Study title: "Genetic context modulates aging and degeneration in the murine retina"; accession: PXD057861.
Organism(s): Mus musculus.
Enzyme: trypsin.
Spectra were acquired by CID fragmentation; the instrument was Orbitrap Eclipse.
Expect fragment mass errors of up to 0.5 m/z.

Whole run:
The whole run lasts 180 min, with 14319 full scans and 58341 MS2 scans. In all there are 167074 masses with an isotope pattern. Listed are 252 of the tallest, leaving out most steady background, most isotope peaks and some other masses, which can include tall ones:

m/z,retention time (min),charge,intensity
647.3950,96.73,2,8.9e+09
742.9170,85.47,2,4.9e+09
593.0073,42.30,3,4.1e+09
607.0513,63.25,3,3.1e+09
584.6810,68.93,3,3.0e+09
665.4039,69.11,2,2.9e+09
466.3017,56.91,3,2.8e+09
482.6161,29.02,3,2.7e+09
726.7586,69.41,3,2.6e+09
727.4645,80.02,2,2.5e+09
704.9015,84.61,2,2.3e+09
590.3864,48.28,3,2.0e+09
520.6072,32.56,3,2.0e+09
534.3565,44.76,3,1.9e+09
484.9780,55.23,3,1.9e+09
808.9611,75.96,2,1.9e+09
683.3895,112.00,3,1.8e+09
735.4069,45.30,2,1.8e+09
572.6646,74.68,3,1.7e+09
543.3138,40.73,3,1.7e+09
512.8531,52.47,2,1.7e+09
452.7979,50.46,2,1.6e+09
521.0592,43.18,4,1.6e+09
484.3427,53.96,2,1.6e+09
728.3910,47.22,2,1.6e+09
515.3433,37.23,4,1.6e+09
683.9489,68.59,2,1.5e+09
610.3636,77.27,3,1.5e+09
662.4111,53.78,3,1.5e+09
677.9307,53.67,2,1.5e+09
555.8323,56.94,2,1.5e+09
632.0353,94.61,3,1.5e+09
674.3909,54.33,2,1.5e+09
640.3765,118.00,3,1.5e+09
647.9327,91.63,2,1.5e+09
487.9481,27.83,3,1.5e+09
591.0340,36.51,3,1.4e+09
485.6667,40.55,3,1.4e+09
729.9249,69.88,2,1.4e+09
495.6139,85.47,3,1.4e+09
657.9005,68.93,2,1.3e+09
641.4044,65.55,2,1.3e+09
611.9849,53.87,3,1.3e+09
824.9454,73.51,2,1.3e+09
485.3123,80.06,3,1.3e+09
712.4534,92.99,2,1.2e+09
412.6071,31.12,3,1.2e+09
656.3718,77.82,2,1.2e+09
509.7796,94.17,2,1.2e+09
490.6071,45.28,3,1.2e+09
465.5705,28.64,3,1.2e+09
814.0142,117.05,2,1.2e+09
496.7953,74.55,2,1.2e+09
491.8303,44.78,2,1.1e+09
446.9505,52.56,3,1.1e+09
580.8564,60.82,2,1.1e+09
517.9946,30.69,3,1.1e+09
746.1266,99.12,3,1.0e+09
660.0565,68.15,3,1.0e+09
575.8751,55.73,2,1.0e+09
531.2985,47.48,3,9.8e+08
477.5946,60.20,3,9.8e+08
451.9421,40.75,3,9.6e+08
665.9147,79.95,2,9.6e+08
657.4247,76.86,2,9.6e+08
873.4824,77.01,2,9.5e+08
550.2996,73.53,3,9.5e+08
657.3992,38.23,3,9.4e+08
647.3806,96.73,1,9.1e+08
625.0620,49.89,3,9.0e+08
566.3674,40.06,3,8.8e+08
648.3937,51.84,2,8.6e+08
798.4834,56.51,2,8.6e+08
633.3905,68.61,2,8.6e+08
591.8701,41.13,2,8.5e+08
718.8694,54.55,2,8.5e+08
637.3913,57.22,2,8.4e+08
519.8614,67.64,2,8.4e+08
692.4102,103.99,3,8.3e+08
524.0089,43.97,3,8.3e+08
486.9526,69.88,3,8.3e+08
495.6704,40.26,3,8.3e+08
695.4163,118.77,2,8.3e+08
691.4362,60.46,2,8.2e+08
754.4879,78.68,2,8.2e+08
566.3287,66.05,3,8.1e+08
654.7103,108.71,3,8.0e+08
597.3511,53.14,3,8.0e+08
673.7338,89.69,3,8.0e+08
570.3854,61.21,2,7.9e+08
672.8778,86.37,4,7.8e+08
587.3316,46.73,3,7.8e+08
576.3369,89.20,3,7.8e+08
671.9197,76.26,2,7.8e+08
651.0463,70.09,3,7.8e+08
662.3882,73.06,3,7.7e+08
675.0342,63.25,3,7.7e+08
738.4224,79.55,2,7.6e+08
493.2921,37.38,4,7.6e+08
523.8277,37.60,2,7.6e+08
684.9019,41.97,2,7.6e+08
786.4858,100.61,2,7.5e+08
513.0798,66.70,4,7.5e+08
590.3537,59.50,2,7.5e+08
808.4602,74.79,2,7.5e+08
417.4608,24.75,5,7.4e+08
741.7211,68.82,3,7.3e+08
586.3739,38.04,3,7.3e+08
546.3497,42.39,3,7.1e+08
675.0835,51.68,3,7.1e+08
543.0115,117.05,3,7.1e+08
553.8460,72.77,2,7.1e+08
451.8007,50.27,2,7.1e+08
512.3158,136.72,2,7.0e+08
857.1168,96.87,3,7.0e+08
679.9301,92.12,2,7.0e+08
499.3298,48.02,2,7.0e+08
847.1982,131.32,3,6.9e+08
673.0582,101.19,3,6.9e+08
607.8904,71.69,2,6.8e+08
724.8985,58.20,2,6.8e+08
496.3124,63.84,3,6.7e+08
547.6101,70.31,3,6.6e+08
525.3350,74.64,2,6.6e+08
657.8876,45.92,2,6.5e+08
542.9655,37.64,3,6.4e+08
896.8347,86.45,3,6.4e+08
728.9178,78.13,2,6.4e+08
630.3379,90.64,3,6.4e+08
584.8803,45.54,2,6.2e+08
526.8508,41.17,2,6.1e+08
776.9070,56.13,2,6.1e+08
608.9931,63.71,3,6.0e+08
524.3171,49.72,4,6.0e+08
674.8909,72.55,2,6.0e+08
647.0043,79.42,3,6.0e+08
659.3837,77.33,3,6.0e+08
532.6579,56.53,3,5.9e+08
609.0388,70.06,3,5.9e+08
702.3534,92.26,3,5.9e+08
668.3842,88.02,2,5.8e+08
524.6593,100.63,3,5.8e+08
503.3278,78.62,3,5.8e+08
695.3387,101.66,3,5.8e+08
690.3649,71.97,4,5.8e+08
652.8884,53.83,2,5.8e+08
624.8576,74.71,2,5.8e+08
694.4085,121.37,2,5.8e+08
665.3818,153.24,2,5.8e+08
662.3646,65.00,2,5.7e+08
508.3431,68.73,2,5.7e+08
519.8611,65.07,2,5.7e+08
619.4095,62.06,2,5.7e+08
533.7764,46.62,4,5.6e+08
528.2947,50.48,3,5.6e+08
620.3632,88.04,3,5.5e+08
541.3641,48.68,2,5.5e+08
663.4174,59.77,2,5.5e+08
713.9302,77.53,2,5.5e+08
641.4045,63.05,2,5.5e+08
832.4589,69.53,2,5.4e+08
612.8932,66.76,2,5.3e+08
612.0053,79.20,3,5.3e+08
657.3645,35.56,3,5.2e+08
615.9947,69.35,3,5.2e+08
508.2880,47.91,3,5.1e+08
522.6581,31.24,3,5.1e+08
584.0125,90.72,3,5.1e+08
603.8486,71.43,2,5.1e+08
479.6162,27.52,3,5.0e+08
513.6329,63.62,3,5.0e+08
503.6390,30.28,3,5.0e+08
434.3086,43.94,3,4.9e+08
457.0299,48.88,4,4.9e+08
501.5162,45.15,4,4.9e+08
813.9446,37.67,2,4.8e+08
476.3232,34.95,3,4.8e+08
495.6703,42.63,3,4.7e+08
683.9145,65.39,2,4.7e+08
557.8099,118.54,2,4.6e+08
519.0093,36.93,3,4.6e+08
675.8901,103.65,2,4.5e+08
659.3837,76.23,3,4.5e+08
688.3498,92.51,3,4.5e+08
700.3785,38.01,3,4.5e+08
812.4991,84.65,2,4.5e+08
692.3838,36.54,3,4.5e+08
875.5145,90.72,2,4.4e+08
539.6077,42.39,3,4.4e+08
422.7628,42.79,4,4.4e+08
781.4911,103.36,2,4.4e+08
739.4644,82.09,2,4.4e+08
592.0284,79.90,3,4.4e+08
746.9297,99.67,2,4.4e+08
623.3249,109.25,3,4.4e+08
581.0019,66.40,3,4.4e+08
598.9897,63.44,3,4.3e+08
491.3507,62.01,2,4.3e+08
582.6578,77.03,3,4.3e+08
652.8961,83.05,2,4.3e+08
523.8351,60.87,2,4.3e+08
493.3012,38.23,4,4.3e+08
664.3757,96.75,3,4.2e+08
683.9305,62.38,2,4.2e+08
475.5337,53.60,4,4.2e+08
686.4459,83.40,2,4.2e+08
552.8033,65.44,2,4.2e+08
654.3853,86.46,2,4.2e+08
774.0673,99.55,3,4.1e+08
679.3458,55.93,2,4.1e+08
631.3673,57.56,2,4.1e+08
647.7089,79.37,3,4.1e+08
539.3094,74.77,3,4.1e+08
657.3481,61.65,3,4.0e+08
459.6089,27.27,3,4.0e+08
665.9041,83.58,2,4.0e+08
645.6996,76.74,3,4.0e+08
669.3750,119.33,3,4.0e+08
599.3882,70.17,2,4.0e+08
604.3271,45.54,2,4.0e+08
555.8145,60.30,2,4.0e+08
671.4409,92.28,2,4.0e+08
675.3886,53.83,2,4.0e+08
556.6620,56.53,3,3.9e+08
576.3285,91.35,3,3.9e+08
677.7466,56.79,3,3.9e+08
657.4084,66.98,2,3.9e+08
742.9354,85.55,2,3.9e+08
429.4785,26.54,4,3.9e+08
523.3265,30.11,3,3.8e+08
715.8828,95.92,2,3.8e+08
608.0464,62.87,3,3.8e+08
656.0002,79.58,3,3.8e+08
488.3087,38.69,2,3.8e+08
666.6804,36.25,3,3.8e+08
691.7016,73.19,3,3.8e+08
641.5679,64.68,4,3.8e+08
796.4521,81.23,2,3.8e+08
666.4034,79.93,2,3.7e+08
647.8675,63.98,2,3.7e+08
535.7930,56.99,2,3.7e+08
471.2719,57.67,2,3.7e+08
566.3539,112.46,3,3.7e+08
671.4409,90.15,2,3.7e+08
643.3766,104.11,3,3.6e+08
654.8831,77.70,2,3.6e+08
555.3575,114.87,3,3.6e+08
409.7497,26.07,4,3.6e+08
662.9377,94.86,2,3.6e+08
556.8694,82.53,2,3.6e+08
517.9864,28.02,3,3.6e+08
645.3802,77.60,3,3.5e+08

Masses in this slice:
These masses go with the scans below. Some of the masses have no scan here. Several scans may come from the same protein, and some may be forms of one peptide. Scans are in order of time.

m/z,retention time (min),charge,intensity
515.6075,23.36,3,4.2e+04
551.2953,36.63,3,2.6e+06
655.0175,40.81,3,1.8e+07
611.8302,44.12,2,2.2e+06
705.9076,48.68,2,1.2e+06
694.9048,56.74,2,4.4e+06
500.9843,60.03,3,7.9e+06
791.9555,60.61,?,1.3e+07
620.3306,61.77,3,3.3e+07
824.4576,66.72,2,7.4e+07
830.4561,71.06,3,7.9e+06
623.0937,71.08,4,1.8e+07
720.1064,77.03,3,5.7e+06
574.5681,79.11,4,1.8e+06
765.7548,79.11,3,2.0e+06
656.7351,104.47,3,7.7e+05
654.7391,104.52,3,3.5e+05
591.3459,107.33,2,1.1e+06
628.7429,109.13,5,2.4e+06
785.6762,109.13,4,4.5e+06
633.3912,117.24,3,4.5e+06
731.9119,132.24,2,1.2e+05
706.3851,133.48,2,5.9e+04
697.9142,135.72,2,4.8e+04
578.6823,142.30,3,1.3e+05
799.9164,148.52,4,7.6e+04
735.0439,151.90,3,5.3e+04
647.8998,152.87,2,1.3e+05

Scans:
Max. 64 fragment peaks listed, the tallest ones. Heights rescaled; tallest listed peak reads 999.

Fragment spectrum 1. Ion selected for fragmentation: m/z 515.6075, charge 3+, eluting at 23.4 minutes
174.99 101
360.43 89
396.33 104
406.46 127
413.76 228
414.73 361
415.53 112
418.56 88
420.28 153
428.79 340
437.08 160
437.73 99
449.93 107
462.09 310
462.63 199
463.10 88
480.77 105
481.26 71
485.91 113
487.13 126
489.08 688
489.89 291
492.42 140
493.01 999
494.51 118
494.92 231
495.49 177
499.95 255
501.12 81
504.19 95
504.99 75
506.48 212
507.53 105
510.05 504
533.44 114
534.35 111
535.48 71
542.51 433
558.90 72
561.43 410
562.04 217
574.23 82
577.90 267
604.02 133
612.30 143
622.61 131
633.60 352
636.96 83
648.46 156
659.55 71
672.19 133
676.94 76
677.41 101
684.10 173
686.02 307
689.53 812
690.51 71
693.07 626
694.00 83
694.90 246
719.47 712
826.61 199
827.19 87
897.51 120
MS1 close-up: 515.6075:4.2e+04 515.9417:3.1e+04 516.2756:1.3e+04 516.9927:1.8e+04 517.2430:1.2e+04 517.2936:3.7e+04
Assignment: [TMTpro]-TQNAHQVASER (prob. 99%)
Protein: Nuclear receptor-interacting protein 1 (Nrip1, Q8CBD1)
Assigned peaks:
m/z 493.01: b6 2+
m/z 689.53: y6
m/z 719.47: b4
m/z 510.05: p-H2O 3+
m/z 542.51: b7 2+
m/z 561.43: y5
m/z 428.79: b5 2+
m/z 462.09: y4
m/z 686.02: b10 2+
m/z 577.90: b8 2+
m/z 413.76: y7 2+
m/z 506.48: y9 2+ or a2
m/z 826.61: y7
m/z 648.46: b3
m/z 406.46: b1
m/z 897.51: y8
m/z 676.94: b10-H2O 2+
m/z 690.51: y6 isotope

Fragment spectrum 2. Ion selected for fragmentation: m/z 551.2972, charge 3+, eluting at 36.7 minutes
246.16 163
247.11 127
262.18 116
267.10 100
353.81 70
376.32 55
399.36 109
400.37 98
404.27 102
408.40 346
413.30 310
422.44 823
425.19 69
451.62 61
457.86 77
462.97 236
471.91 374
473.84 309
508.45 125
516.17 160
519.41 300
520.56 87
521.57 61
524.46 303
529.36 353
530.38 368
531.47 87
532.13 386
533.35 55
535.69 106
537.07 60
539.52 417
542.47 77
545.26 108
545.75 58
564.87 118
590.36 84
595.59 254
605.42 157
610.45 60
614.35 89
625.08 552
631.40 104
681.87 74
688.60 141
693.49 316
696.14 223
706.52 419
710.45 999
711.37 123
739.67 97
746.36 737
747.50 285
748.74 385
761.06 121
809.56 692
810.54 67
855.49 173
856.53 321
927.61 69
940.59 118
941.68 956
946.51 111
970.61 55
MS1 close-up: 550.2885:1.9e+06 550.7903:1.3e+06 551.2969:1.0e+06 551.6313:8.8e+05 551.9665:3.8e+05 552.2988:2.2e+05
Assignment: [TMTpro]-ATQTHVDAVYSR (prob. 99%)
Protein: HEAT repeat-containing protein 5B (Heatr5b, Q8C547)
Assigned peaks:
m/z 710.45: y6
m/z 422.44: b5 2+
m/z 809.56: y7
m/z 706.52: b4
m/z 471.91: b6 2+
m/z 529.36: b7 2+
m/z 473.84: y8 2+
m/z 524.46: y4
m/z 595.59: y5
m/z 462.97: b6-H2O 2+
m/z 696.14: b10 2+
m/z 605.42: b3 or b9-H2O 2+
m/z 688.60: b4-H2O
m/z 711.37: y6 isotope
m/z 564.87: b8 2+
m/z 262.18: y2
m/z 946.51: y8
m/z 739.67: b11 2+
m/z 614.35: b9 2+
m/z 353.81: b4 2+
m/z 810.54: y7 isotope
m/z 545.75: p-H2O 3+
m/z 376.32: b1

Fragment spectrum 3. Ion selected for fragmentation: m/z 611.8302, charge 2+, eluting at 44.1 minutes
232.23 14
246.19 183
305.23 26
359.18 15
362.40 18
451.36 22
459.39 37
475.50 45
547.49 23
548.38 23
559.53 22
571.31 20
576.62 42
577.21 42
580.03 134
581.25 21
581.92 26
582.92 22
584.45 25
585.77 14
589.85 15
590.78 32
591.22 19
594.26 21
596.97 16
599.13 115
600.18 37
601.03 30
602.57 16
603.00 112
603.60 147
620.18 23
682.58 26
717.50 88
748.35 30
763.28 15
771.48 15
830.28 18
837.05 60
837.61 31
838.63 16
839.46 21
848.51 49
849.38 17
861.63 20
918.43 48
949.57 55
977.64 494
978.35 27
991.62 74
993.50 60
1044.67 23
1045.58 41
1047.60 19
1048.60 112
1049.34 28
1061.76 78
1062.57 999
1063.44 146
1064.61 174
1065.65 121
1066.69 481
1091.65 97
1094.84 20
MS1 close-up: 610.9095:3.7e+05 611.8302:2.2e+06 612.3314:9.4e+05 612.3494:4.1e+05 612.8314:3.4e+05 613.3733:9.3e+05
Assignment: [TMTpro]-GLQNMEAR (prob. 99%)
Protein: Stress-induced-phosphoprotein 1 (Stip1, Q60864)
Assigned peaks:
m/z 977.64: b6
m/z 246.19: y2
m/z 1048.60: b7
m/z 603.00: p-H2O 2+
m/z 717.50: b4
m/z 949.57: a6
m/z 848.51: b5
m/z 475.50: b2
m/z 748.35: y6
m/z 849.38: b5 isotope

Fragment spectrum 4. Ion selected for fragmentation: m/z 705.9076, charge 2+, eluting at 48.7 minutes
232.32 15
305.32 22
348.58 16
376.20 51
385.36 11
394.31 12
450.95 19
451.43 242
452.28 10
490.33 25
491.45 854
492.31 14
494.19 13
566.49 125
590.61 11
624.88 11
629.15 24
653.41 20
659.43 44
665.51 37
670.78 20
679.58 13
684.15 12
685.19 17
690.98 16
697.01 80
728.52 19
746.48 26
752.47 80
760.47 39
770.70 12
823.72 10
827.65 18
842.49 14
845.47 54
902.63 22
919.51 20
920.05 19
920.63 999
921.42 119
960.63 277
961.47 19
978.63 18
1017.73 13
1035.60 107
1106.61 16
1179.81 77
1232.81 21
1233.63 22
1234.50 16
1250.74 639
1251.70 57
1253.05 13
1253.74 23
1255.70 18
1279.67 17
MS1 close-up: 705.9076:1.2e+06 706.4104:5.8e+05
Assignment: [TMTpro]-ADPASVDK[TMTpro] (prob. 99%)
Protein: RNA-binding protein Musashi homolog 2 (Msi2, Q920Q6)
Assigned peaks:
m/z 920.63: y6
m/z 491.45: b2
m/z 960.63: b7
m/z 451.43: y1
m/z 566.49: y2
m/z 1035.60: y7
m/z 697.01: p-H2O 2+
m/z 752.47: y4
m/z 845.47: b6
m/z 376.20: b1
m/z 659.43: b4
m/z 665.51: y3
m/z 746.48: b5
m/z 902.63: y6-H2O
m/z 961.47: b7 isotope
m/z 492.31: b2 isotope
m/z 452.28: y1 isotope

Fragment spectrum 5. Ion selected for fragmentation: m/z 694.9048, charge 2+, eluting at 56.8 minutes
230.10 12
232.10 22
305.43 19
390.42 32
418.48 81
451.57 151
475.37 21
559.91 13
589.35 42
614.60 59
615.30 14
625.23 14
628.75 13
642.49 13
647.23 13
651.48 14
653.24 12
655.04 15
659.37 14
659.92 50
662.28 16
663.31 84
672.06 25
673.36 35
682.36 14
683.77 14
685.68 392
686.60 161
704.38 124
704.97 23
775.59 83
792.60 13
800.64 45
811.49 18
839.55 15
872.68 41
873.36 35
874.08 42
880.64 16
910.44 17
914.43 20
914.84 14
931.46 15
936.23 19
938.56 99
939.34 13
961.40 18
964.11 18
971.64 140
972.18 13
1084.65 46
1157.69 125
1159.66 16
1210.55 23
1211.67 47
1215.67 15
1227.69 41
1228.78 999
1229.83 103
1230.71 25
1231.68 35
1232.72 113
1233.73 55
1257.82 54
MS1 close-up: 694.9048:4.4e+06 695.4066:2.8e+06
Assignment: [TMTpro]-LGNDAYK[TMTpro] (prob. 99%)
Protein: Stress-induced-phosphoprotein 1 (Stip1, Q60864)
Assigned peaks:
m/z 685.68: y3
m/z 686.60: y3 isotope
m/z 451.57: y1
m/z 971.64: y6
m/z 704.38: b4
m/z 938.56: b6
m/z 775.59: b5
m/z 418.48: b1
m/z 614.60: y2
m/z 800.64: y4
m/z 589.35: b3
m/z 390.42: a1
m/z 475.37: b2

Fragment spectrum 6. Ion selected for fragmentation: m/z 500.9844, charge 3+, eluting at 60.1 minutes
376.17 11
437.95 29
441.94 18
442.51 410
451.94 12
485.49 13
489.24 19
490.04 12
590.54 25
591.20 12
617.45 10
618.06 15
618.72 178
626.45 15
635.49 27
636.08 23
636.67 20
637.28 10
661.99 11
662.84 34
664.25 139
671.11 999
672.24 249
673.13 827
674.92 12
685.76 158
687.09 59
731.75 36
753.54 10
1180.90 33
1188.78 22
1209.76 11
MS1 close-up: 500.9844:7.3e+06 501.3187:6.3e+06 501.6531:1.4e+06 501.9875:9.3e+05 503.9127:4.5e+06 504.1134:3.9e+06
Assignment: [TMTpro]-ALEIYK[TMTpro]R (prob. 65%)
Protein: Clathrin coat assembly protein AP180 (Snap91, Q61548), if the peptide is right
Assigned peaks:
m/z 442.51: y4 2+
m/z 618.72: b3
m/z 664.25: b6 2+
m/z 731.75: b4

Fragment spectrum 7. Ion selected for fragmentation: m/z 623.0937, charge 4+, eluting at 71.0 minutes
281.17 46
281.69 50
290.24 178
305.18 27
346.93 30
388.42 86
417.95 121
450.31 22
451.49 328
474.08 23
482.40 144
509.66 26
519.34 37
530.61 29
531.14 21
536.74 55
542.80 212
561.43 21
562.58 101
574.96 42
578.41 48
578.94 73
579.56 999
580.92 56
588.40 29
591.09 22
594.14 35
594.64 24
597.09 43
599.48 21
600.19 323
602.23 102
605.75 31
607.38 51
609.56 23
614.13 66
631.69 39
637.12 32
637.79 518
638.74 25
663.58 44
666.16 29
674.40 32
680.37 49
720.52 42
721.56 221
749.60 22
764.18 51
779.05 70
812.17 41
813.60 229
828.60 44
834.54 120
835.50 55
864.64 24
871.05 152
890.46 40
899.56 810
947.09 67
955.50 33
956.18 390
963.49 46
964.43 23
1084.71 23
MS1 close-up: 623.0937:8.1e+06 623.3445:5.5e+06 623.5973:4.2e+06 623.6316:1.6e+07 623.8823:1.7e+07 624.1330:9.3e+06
Assignment: [TMTpro]-DVSDIEDDK[TMTpro]DGIQK[TMTpro] (prob. 99%)
Protein: Hexokinase-2 (Hk2, O08528)
Assigned peaks:
m/z 579.56: y2
m/z 899.56: b11 2+
m/z 956.18: b12 2+
m/z 451.49: y1
m/z 813.60: b9 2+
m/z 721.56: b4
m/z 290.24: y2 2+
m/z 871.05: b10 2+
m/z 482.40: b6 2+
m/z 417.95: b5 2+
m/z 834.54: b5
m/z 562.58: y2-NH3
m/z 835.50: b5 isotope
m/z 764.18: y8 2+
m/z 578.41: a3
m/z 828.60: y9 2+
m/z 519.34: b2
m/z 864.64: y5
m/z 749.60: y4

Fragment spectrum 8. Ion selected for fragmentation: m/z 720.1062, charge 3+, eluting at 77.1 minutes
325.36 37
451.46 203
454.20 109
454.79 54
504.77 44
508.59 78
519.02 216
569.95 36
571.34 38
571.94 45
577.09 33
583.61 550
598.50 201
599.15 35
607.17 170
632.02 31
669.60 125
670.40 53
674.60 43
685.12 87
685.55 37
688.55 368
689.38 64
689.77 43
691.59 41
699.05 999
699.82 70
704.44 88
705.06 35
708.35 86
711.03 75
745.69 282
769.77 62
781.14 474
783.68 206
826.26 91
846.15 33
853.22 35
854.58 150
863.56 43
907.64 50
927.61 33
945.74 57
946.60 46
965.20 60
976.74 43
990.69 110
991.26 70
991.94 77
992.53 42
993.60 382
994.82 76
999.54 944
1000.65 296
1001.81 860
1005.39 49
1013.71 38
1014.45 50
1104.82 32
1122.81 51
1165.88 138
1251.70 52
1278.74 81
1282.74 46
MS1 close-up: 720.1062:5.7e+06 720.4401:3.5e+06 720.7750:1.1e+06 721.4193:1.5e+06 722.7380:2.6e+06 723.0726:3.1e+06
Assignment: [TMTpro]-K[TMTpro]AVEEPLNAFK[TMTpro] (prob. 99%)
Protein: Leukocyte surface antigen CD47 (Cd47, A0A2R8W6P0)
Assigned peaks:
m/z 583.61: b5 2+
m/z 781.14: b9 2+
m/z 993.60: y6
m/z 688.55: b7 2+
m/z 745.69: b8 2+
m/z 519.02: b4 2+
m/z 783.68: y4
m/z 451.46: y1
m/z 598.50: y2
m/z 854.58: b10 2+
m/z 1165.88: b5
m/z 669.60: y3
m/z 1122.81: y7
m/z 907.64: b3
m/z 976.74: y6-NH3
m/z 632.02: b6 2+

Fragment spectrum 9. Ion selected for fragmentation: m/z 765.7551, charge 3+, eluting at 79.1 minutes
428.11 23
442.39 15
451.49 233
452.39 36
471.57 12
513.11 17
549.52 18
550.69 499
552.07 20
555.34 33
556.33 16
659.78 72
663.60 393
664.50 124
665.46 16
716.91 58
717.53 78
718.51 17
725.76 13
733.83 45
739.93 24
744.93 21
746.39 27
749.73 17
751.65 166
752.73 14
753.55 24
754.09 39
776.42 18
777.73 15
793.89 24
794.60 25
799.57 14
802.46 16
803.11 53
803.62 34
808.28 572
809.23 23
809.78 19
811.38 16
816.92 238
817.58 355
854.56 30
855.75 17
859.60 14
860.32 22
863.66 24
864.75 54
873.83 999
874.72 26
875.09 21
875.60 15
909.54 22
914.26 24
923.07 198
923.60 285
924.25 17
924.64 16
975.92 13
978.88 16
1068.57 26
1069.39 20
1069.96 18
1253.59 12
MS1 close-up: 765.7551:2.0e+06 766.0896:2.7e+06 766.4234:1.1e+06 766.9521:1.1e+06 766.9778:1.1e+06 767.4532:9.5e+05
Assignment: [TMTpro]-HLGLESTC[Carbamidomethyl]DDSIIVK[TMTpro] (prob. 99%)
Protein: Hexokinase-2 (Hk2, O08528)
Assigned peaks:
m/z 873.83: b13 2+
m/z 808.28: b12-H2O 2+
m/z 550.69: y2
m/z 663.60: y3
m/z 816.92: b12 2+
m/z 451.49: y1
m/z 923.07: b14 2+
m/z 751.65: b11-H2O 2+
m/z 664.50: y3 isotope
m/z 659.78: b9 2+
m/z 716.91: b10 2+
m/z 452.39: y1 isotope
m/z 555.34: b2
m/z 854.56: b5
m/z 863.66: y5
m/z 914.26: b14-H2O 2+
m/z 428.11: b5 2+
m/z 855.75: b5 isotope
m/z 556.33: b2 isotope

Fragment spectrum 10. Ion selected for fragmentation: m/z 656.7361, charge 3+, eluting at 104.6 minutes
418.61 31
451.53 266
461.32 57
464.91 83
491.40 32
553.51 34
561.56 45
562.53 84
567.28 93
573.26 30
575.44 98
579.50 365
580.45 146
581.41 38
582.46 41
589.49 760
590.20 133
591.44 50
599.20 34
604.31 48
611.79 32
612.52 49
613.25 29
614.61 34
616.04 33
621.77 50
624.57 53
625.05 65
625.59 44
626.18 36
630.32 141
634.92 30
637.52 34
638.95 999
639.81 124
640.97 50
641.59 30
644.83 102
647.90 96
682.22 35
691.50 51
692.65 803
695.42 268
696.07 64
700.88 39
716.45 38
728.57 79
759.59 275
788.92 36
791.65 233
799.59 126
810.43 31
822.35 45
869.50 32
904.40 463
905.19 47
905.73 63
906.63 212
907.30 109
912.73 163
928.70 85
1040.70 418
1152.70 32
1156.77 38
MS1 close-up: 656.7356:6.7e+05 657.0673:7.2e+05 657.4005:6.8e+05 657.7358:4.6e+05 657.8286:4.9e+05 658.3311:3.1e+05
Assignment: [TMTpro]-IYFALQHVIQK[TMTpro] (prob. 99%)
Protein: Nuclear receptor ROR-beta (Rorb, Q8R1B8)
Assigned peaks:
m/z 638.95: b8 2+
m/z 692.65: y3
m/z 589.49: b7 2+
m/z 1040.70: b6
m/z 579.50: y2
m/z 759.59: b10 2+
m/z 695.42: b9 2+
m/z 451.53: y1
m/z 791.65: y4
m/z 912.73: b5
m/z 580.45: y2 isotope
m/z 799.59: b4
m/z 928.70: y5
m/z 562.53: y2-NH3
m/z 464.91: y5 2+
m/z 728.57: b3
m/z 553.51: a2

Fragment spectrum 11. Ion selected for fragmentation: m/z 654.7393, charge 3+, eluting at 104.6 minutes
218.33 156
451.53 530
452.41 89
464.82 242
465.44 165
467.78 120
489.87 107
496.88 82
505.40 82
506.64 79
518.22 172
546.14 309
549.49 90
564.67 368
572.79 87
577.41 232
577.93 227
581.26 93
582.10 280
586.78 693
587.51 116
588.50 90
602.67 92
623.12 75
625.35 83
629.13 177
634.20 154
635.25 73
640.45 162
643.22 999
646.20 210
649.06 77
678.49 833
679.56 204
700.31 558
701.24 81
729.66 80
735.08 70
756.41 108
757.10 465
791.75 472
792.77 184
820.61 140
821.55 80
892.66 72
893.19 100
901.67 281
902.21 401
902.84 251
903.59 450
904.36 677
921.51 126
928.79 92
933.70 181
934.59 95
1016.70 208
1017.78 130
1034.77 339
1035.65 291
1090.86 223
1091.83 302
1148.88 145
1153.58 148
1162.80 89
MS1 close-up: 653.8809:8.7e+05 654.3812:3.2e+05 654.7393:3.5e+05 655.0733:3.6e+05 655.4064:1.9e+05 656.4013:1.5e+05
Assignment: [TMTpro]-SLPFALTHLNLK[TMTpro] (prob. 99%)
Protein: Protein scribble homolog (Scrib, Q80U72)
Assigned peaks:
m/z 643.22: b9 2+
m/z 678.49: y3
m/z 586.78: b8 2+
m/z 700.31: b10 2+
m/z 451.53: y1
m/z 791.75: y4
m/z 564.67: y2
m/z 1034.77: b7
m/z 679.56: y3 isotope
m/z 792.77: y4 isotope
m/z 933.70: b6
m/z 518.22: b7 2+
m/z 634.20: b9-H2O 2+
m/z 820.61: b5
m/z 467.78: b6 2+
m/z 934.59: b6 isotope
m/z 928.79: y5
m/z 602.67: b3
m/z 452.41: y1 isotope
m/z 505.40: b2
m/z 729.66: y10 2+
m/z 821.55: b5 isotope
m/z 649.06: p-H2O 3+

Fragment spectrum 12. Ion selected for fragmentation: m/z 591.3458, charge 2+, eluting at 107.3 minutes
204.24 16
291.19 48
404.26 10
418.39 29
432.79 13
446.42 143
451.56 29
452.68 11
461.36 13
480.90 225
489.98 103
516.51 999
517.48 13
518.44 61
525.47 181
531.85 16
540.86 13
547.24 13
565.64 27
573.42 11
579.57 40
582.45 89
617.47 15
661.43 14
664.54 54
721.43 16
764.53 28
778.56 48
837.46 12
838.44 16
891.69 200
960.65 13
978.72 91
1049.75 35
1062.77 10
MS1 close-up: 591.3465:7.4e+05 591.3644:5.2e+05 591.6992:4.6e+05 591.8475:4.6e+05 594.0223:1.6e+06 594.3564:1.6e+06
Assignment: [TMTpro]-IFVGGLSAN (prob. 99%)
Protein: RNA-binding protein Musashi homolog 2 (Msi2, Q920Q6)
Assigned peaks:
m/z 891.69: b6
m/z 978.72: b7
m/z 582.45: p-H2O 2+
m/z 518.44: y6
m/z 664.54: b3
m/z 778.56: b5
m/z 291.19: y3
m/z 1049.75: b8
m/z 418.39: b1
m/z 764.53: y8
m/z 565.64: b2
m/z 204.24: y2

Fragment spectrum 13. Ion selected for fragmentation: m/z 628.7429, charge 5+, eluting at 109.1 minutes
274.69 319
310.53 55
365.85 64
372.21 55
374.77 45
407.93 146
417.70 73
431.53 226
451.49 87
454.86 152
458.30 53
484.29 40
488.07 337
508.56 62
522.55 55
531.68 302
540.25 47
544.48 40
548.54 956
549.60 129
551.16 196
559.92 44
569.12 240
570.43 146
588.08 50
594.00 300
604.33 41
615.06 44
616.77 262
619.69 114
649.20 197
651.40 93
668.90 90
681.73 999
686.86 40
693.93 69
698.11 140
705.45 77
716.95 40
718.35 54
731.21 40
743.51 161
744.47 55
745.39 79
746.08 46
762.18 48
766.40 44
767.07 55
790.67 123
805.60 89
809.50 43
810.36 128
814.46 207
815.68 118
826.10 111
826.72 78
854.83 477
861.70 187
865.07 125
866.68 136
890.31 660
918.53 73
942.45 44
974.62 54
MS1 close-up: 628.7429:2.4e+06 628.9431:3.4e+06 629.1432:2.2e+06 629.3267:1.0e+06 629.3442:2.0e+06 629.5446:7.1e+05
Assignment: [TMTpro]-VC[Carbamidomethyl]SPIISGLYQGAGAPGAGGFGAQAPK[TMTpro] (prob. 99%)
Protein: Heat shock 70 kDa protein 1A (Hspa1a, Q61696)
Assigned peaks:
m/z 681.73: y12 2+
m/z 548.54: y2
m/z 890.31: b15 2+
m/z 854.83: b14 2+
m/z 488.07: b6 2+
m/z 274.69: y2 2+
m/z 569.12: y9 2+
m/z 698.11: b10 2+
m/z 549.60: y2 isotope
m/z 790.67: b12 2+
m/z 826.10: b13 2+
m/z 651.40: b3
m/z 451.49: y1
m/z 745.39: y14 2+
m/z 974.62: b6
m/z 809.50: y16 2+
m/z 716.95: y13 2+

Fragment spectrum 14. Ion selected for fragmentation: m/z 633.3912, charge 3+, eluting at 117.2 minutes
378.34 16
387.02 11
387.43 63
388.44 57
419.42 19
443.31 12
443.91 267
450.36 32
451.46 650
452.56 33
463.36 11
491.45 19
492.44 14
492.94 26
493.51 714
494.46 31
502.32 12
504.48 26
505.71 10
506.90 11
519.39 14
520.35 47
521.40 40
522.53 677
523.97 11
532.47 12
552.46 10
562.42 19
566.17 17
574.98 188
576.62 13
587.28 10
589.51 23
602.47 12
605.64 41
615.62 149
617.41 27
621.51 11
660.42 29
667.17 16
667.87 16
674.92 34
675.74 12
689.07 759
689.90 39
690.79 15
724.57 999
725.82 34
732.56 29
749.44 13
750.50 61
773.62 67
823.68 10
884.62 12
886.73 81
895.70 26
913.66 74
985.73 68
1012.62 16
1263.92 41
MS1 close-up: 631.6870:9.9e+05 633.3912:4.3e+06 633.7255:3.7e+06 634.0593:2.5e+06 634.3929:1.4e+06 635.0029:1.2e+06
Assignment: [TMTpro]-GAVGALLVYDIAK[TMTpro] (prob. 99%)
Protein: Ras-related protein Rab-11B (Rab11b, P46638) (or a close relative)
Assigned peaks:
m/z 724.57: b12 2+
m/z 689.07: b11 2+
m/z 493.51: b8 2+
m/z 522.53: y2
m/z 451.46: y1
m/z 443.91: b7 2+
m/z 574.98: b9 2+
m/z 886.73: b7
m/z 913.66: y5
m/z 985.73: b8
m/z 773.62: b6
m/z 387.43: b6 2+
m/z 750.50: y4
m/z 1263.92: b10
m/z 452.56: y1 isotope
m/z 732.56: y4-H2O
m/z 660.42: b5
m/z 895.70: y5-H2O
m/z 589.51: b4

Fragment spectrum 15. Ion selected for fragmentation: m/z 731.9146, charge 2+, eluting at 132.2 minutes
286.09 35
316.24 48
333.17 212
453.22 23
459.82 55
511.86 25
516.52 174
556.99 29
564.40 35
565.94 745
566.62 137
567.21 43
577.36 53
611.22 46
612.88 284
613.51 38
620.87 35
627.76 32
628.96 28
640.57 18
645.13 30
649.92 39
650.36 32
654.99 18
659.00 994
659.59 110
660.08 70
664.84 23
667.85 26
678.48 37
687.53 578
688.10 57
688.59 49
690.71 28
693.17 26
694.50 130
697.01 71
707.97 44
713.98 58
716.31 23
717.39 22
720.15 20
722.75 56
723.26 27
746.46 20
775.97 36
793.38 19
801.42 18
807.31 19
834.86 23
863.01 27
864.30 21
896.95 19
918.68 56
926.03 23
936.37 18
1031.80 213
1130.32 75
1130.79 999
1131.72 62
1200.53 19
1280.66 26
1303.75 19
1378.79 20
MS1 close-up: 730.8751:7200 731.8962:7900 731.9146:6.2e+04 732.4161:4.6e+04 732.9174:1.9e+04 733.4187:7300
Assignment: [TMTpro]-SIQLDGLVWGA (prob. 70%)
Protein: Elongation factor 1-delta (Eef1d, P57776), if the peptide is right
Assigned peaks:
m/z 1130.79: b8
m/z 1031.80: b7
m/z 333.17: y3
m/z 1131.72: b8 isotope
m/z 918.68: b6
m/z 746.46: b4

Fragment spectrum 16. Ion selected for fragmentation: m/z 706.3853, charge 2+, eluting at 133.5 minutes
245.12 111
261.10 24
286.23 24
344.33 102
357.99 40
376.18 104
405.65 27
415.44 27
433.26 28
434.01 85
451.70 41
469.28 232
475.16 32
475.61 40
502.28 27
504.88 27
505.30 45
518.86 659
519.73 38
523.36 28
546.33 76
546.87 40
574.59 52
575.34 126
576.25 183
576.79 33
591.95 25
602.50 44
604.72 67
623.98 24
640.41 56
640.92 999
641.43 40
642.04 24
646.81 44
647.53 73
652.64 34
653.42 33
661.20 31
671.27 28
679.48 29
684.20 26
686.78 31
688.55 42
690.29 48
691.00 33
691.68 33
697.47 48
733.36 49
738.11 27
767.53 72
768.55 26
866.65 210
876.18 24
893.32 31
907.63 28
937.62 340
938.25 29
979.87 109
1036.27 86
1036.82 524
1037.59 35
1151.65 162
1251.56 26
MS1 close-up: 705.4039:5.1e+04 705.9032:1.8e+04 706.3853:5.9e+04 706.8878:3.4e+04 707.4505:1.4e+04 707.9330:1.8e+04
Assignment: [TMTpro]-TVFDVAVDEL (prob. 99%)
Protein: Hexokinase-2 (Hk2, O08528)
Assigned peaks:
m/z 1036.82: b7
m/z 937.62: b6
m/z 866.65: b5
m/z 1151.65: b8
m/z 376.18: y3
m/z 546.33: y5
m/z 767.53: b4
m/z 505.30: b2
m/z 652.64: b3
m/z 475.16: y4
m/z 907.63: y8
m/z 768.55: b4 isotope
m/z 261.10: y2

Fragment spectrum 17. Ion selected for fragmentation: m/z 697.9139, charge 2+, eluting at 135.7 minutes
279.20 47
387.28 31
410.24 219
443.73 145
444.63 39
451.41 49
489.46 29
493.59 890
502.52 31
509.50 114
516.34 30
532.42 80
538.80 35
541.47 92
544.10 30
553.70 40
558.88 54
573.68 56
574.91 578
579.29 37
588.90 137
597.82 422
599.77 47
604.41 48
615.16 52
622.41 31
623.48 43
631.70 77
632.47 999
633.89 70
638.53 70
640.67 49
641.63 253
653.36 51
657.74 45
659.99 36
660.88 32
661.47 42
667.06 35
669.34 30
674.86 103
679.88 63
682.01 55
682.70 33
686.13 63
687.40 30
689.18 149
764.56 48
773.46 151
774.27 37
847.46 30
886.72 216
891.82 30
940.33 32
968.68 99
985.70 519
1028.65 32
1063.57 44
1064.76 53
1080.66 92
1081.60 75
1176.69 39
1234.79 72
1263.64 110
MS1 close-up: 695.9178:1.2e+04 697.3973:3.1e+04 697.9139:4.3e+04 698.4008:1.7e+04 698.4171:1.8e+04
Compared with scan 14, this peptide measures about 503.34 Da lighter. Recurring here: that scan's b6, b7, b8 and b10. Shifted by that mass: scan 14's y5 to 410.24 (y3 here).
Assignment: [TMTpro]-GAVGALLVYDI (prob. 99%)
Protein: Ras-related protein Rab-11B (Rab11b, P46638) (or a close relative)
Assigned peaks:
m/z 985.70: b8
m/z 410.24: y3
m/z 886.72: b7
m/z 773.46: b6
m/z 689.18: p-H2O 2+
m/z 509.50: y4
m/z 1263.64: b10
m/z 532.42: b3
m/z 604.41: y5-H2O
m/z 774.27: b6 isotope
m/z 622.41: y5

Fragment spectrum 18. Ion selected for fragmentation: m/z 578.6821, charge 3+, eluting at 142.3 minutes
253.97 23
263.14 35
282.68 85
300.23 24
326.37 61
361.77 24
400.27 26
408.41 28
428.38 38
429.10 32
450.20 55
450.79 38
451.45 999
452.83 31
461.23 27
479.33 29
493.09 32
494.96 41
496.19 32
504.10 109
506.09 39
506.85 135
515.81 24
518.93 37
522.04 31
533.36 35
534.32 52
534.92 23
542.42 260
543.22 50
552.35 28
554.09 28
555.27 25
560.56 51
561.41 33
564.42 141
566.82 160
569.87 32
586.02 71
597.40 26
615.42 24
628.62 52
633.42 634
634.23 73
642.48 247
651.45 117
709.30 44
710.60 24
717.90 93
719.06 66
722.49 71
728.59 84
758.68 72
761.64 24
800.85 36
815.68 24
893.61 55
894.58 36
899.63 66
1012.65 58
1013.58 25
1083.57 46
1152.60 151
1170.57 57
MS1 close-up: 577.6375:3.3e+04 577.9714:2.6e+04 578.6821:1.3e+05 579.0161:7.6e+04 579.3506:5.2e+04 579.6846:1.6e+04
Assignment: ISVSDLINGIASLK[TMTpro] (prob. 99%)
Protein: Leukocyte surface antigen CD47 (Cd47, A0A2R8W6P0)
Assigned peaks:
m/z 451.45: y1
m/z 633.42: b13-H2O 2+ or y3-H2O
m/z 542.42: b11 2+
m/z 642.48: b13 2+
m/z 1152.60: b12-H2O
m/z 564.42: y2
m/z 506.85: b10 2+
m/z 651.45: y3
m/z 504.10: y7 2+
m/z 717.90: y11 2+
m/z 282.68: y2 2+
m/z 728.59: b7
m/z 722.49: y4
m/z 899.63: b9
m/z 1012.65: b10
m/z 1170.57: b12
m/z 560.56: y8 2+
m/z 1083.57: b11
m/z 597.40: b6-H2O
m/z 1013.58: b10 isotope
m/z 615.42: b6
m/z 300.23: b3

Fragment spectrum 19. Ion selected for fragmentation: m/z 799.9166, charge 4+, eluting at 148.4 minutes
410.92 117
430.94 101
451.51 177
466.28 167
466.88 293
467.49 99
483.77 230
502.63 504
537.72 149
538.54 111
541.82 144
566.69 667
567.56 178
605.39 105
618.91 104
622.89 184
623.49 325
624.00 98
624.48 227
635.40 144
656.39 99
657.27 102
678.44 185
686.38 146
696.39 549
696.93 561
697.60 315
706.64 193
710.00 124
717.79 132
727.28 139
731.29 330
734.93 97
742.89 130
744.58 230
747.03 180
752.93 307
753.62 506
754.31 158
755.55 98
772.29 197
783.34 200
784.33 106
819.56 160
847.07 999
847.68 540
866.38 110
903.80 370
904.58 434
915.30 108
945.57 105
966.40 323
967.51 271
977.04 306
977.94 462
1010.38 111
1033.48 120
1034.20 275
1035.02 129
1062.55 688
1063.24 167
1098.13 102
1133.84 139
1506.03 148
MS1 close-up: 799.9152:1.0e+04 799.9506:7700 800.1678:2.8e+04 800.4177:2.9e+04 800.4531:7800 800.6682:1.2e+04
Assignment: [TMTpro]-C[Carbamidomethyl]LQILAAGLFLPGSVGITDPC[Carbamidomethyl]ESGNFR (prob. 90%)
Protein: Interleukin enhancer-binding factor 2 (Ilf2, Q9CXY6)
Assigned peaks:
m/z 847.07: y16 2+
m/z 903.80: y17 2+
m/z 966.40: y8
m/z 977.04: y18 2+
m/z 483.77: y8 2+
m/z 678.44: a3
m/z 819.56: b4
m/z 1033.48: y19 2+

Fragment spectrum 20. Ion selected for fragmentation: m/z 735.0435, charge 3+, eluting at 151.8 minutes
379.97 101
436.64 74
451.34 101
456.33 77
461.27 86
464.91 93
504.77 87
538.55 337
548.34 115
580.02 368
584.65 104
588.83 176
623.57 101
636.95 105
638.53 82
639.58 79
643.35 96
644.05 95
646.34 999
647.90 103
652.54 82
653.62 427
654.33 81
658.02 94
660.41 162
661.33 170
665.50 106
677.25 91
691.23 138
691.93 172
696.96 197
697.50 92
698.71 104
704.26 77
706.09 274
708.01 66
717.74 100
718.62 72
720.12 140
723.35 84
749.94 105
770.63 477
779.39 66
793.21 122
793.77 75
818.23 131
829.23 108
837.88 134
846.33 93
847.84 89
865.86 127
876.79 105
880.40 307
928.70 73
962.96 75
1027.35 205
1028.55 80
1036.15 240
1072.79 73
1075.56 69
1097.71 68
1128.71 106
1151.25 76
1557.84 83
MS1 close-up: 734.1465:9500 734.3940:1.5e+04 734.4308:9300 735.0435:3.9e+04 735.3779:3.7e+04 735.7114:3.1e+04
Assignment: [TMTpro]-GVSLPLGFTFSFPC[Carbamidomethyl]QQN (prob. 99%)
Protein: Hexokinase-2 (Hk2, O08528)
Assigned peaks:
m/z 646.34: y5
m/z 770.63: b12-H2O 2+
m/z 653.62: b10-H2O 2+
m/z 580.02: b9-H2O 2+
m/z 538.55: b8 2+
m/z 880.40: y7
m/z 706.09: b11 2+
m/z 1036.15: b16 2+
m/z 1027.35: y8
m/z 696.96: b11-H2O 2+
m/z 588.83: b9 2+
m/z 661.33: b4
m/z 793.21: y6
m/z 548.34: b3
m/z 379.97: b5 2+
m/z 643.35: b4-H2O
m/z 461.27: b2
m/z 1557.84: b12
m/z 1028.55: y8 isotope
m/z 962.96: b15-H2O 2+
m/z 928.70: b7
m/z 1075.56: b8
m/z 779.39: b12 2+

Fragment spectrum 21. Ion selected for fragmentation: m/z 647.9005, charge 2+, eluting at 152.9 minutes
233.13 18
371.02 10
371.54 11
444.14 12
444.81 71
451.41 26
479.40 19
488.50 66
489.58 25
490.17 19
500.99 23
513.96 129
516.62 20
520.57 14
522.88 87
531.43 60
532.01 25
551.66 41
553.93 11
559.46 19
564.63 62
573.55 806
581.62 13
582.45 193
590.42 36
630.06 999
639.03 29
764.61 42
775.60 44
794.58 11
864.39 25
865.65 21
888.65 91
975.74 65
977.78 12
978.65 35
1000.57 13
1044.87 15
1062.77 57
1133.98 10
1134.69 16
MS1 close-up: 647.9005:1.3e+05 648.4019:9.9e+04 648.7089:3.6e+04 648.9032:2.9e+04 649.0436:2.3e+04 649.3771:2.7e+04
Assignment: not identified

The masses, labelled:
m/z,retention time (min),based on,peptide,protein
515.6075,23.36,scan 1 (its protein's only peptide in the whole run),[TMTpro]-TQNAHQVASER,Nrip1 (rests on one peptide)
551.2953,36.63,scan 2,[TMTpro]-ATQTHVDAVYSR,Heatr5b
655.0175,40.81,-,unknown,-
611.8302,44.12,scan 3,[TMTpro]-GLQNMEAR,Stip1
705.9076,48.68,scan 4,[TMTpro]-ADPASVDK[TMTpro],Msi2
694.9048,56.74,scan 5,[TMTpro]-LGNDAYK[TMTpro],Stip1
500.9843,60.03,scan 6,[TMTpro]-ALEIYK[TMTpro]R (uncertain),"Snap91, if the peptide is right"
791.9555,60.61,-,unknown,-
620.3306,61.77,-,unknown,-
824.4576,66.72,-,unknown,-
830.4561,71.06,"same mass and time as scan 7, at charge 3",[TMTpro]-DVSDIEDDK[TMTpro]DGIQK[TMTpro],Hk2
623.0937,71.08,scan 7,[TMTpro]-DVSDIEDDK[TMTpro]DGIQK[TMTpro],Hk2
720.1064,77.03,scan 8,[TMTpro]-K[TMTpro]AVEEPLNAFK[TMTpro],Cd47
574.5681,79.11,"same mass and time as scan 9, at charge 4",[TMTpro]-HLGLESTC[Carbamidomethyl]DDSIIVK[TMTpro],Hk2
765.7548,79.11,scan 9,[TMTpro]-HLGLESTC[Carbamidomethyl]DDSIIVK[TMTpro],Hk2
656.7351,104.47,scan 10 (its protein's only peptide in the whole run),[TMTpro]-IYFALQHVIQK[TMTpro],Rorb (rests on one peptide)
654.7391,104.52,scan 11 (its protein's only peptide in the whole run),[TMTpro]-SLPFALTHLNLK[TMTpro],Scrib (rests on one peptide)
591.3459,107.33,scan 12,[TMTpro]-IFVGGLSAN,Msi2
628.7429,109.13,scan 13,[TMTpro]-VC[Carbamidomethyl]SPIISGLYQGAGAPGAGGFGAQAPK[TMTpro],Hspa1a
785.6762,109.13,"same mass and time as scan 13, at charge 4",[TMTpro]-VC[Carbamidomethyl]SPIISGLYQGAGAPGAGGFGAQAPK[TMTpro],Hspa1a
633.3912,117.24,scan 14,[TMTpro]-GAVGALLVYDIAK[TMTpro],Rab11b (or a close relative)
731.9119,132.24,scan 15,[TMTpro]-SIQLDGLVWGA (uncertain),"Eef1d, if the peptide is right"
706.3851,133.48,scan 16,[TMTpro]-TVFDVAVDEL,Hk2
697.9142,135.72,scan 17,[TMTpro]-GAVGALLVYDI,Rab11b (or a close relative)
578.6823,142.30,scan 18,ISVSDLINGIASLK[TMTpro],Cd47
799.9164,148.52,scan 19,[TMTpro]-C[Carbamidomethyl]LQILAAGLFLPGSVGITDPC[Carbamidomethyl]ESGNFR,Ilf2
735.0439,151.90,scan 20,[TMTpro]-GVSLPLGFTFSFPC[Carbamidomethyl]QQN,Hk2
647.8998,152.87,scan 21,unknown,-

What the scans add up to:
- Scans 3 and 5: 2 peptides of Stress-induced-phosphoprotein 1 (Stip1, Q60864). These scans cover residues 111-118 and 231-237 of its 543 residues.
- Scans 4 and 12: 2 peptides of RNA-binding protein Musashi homolog 2 (Msi2, Q920Q6). These scans cover residues 70-77 and 112-120 of its 346 residues.
- Scans 7, 9, 16 and 20: 4 peptides of Hexokinase-2 (Hk2, O08528). These scans cover residues 338-351, 593-609, 723-732 and 806-820 of its 917 residues.
- Scans 8 and 18: 2 peptides of Leukocyte surface antigen CD47 (Cd47, A0A2R8W6P0). These scans cover residues 86-99 and 323-333 of its 342 residues.
- Scans 14 and 17: 2 peptides of Ras-related protein Rab-11B (Rab11b, P46638). These scans cover residues 83-95 of its 218 residues. Each could also come from a close relative.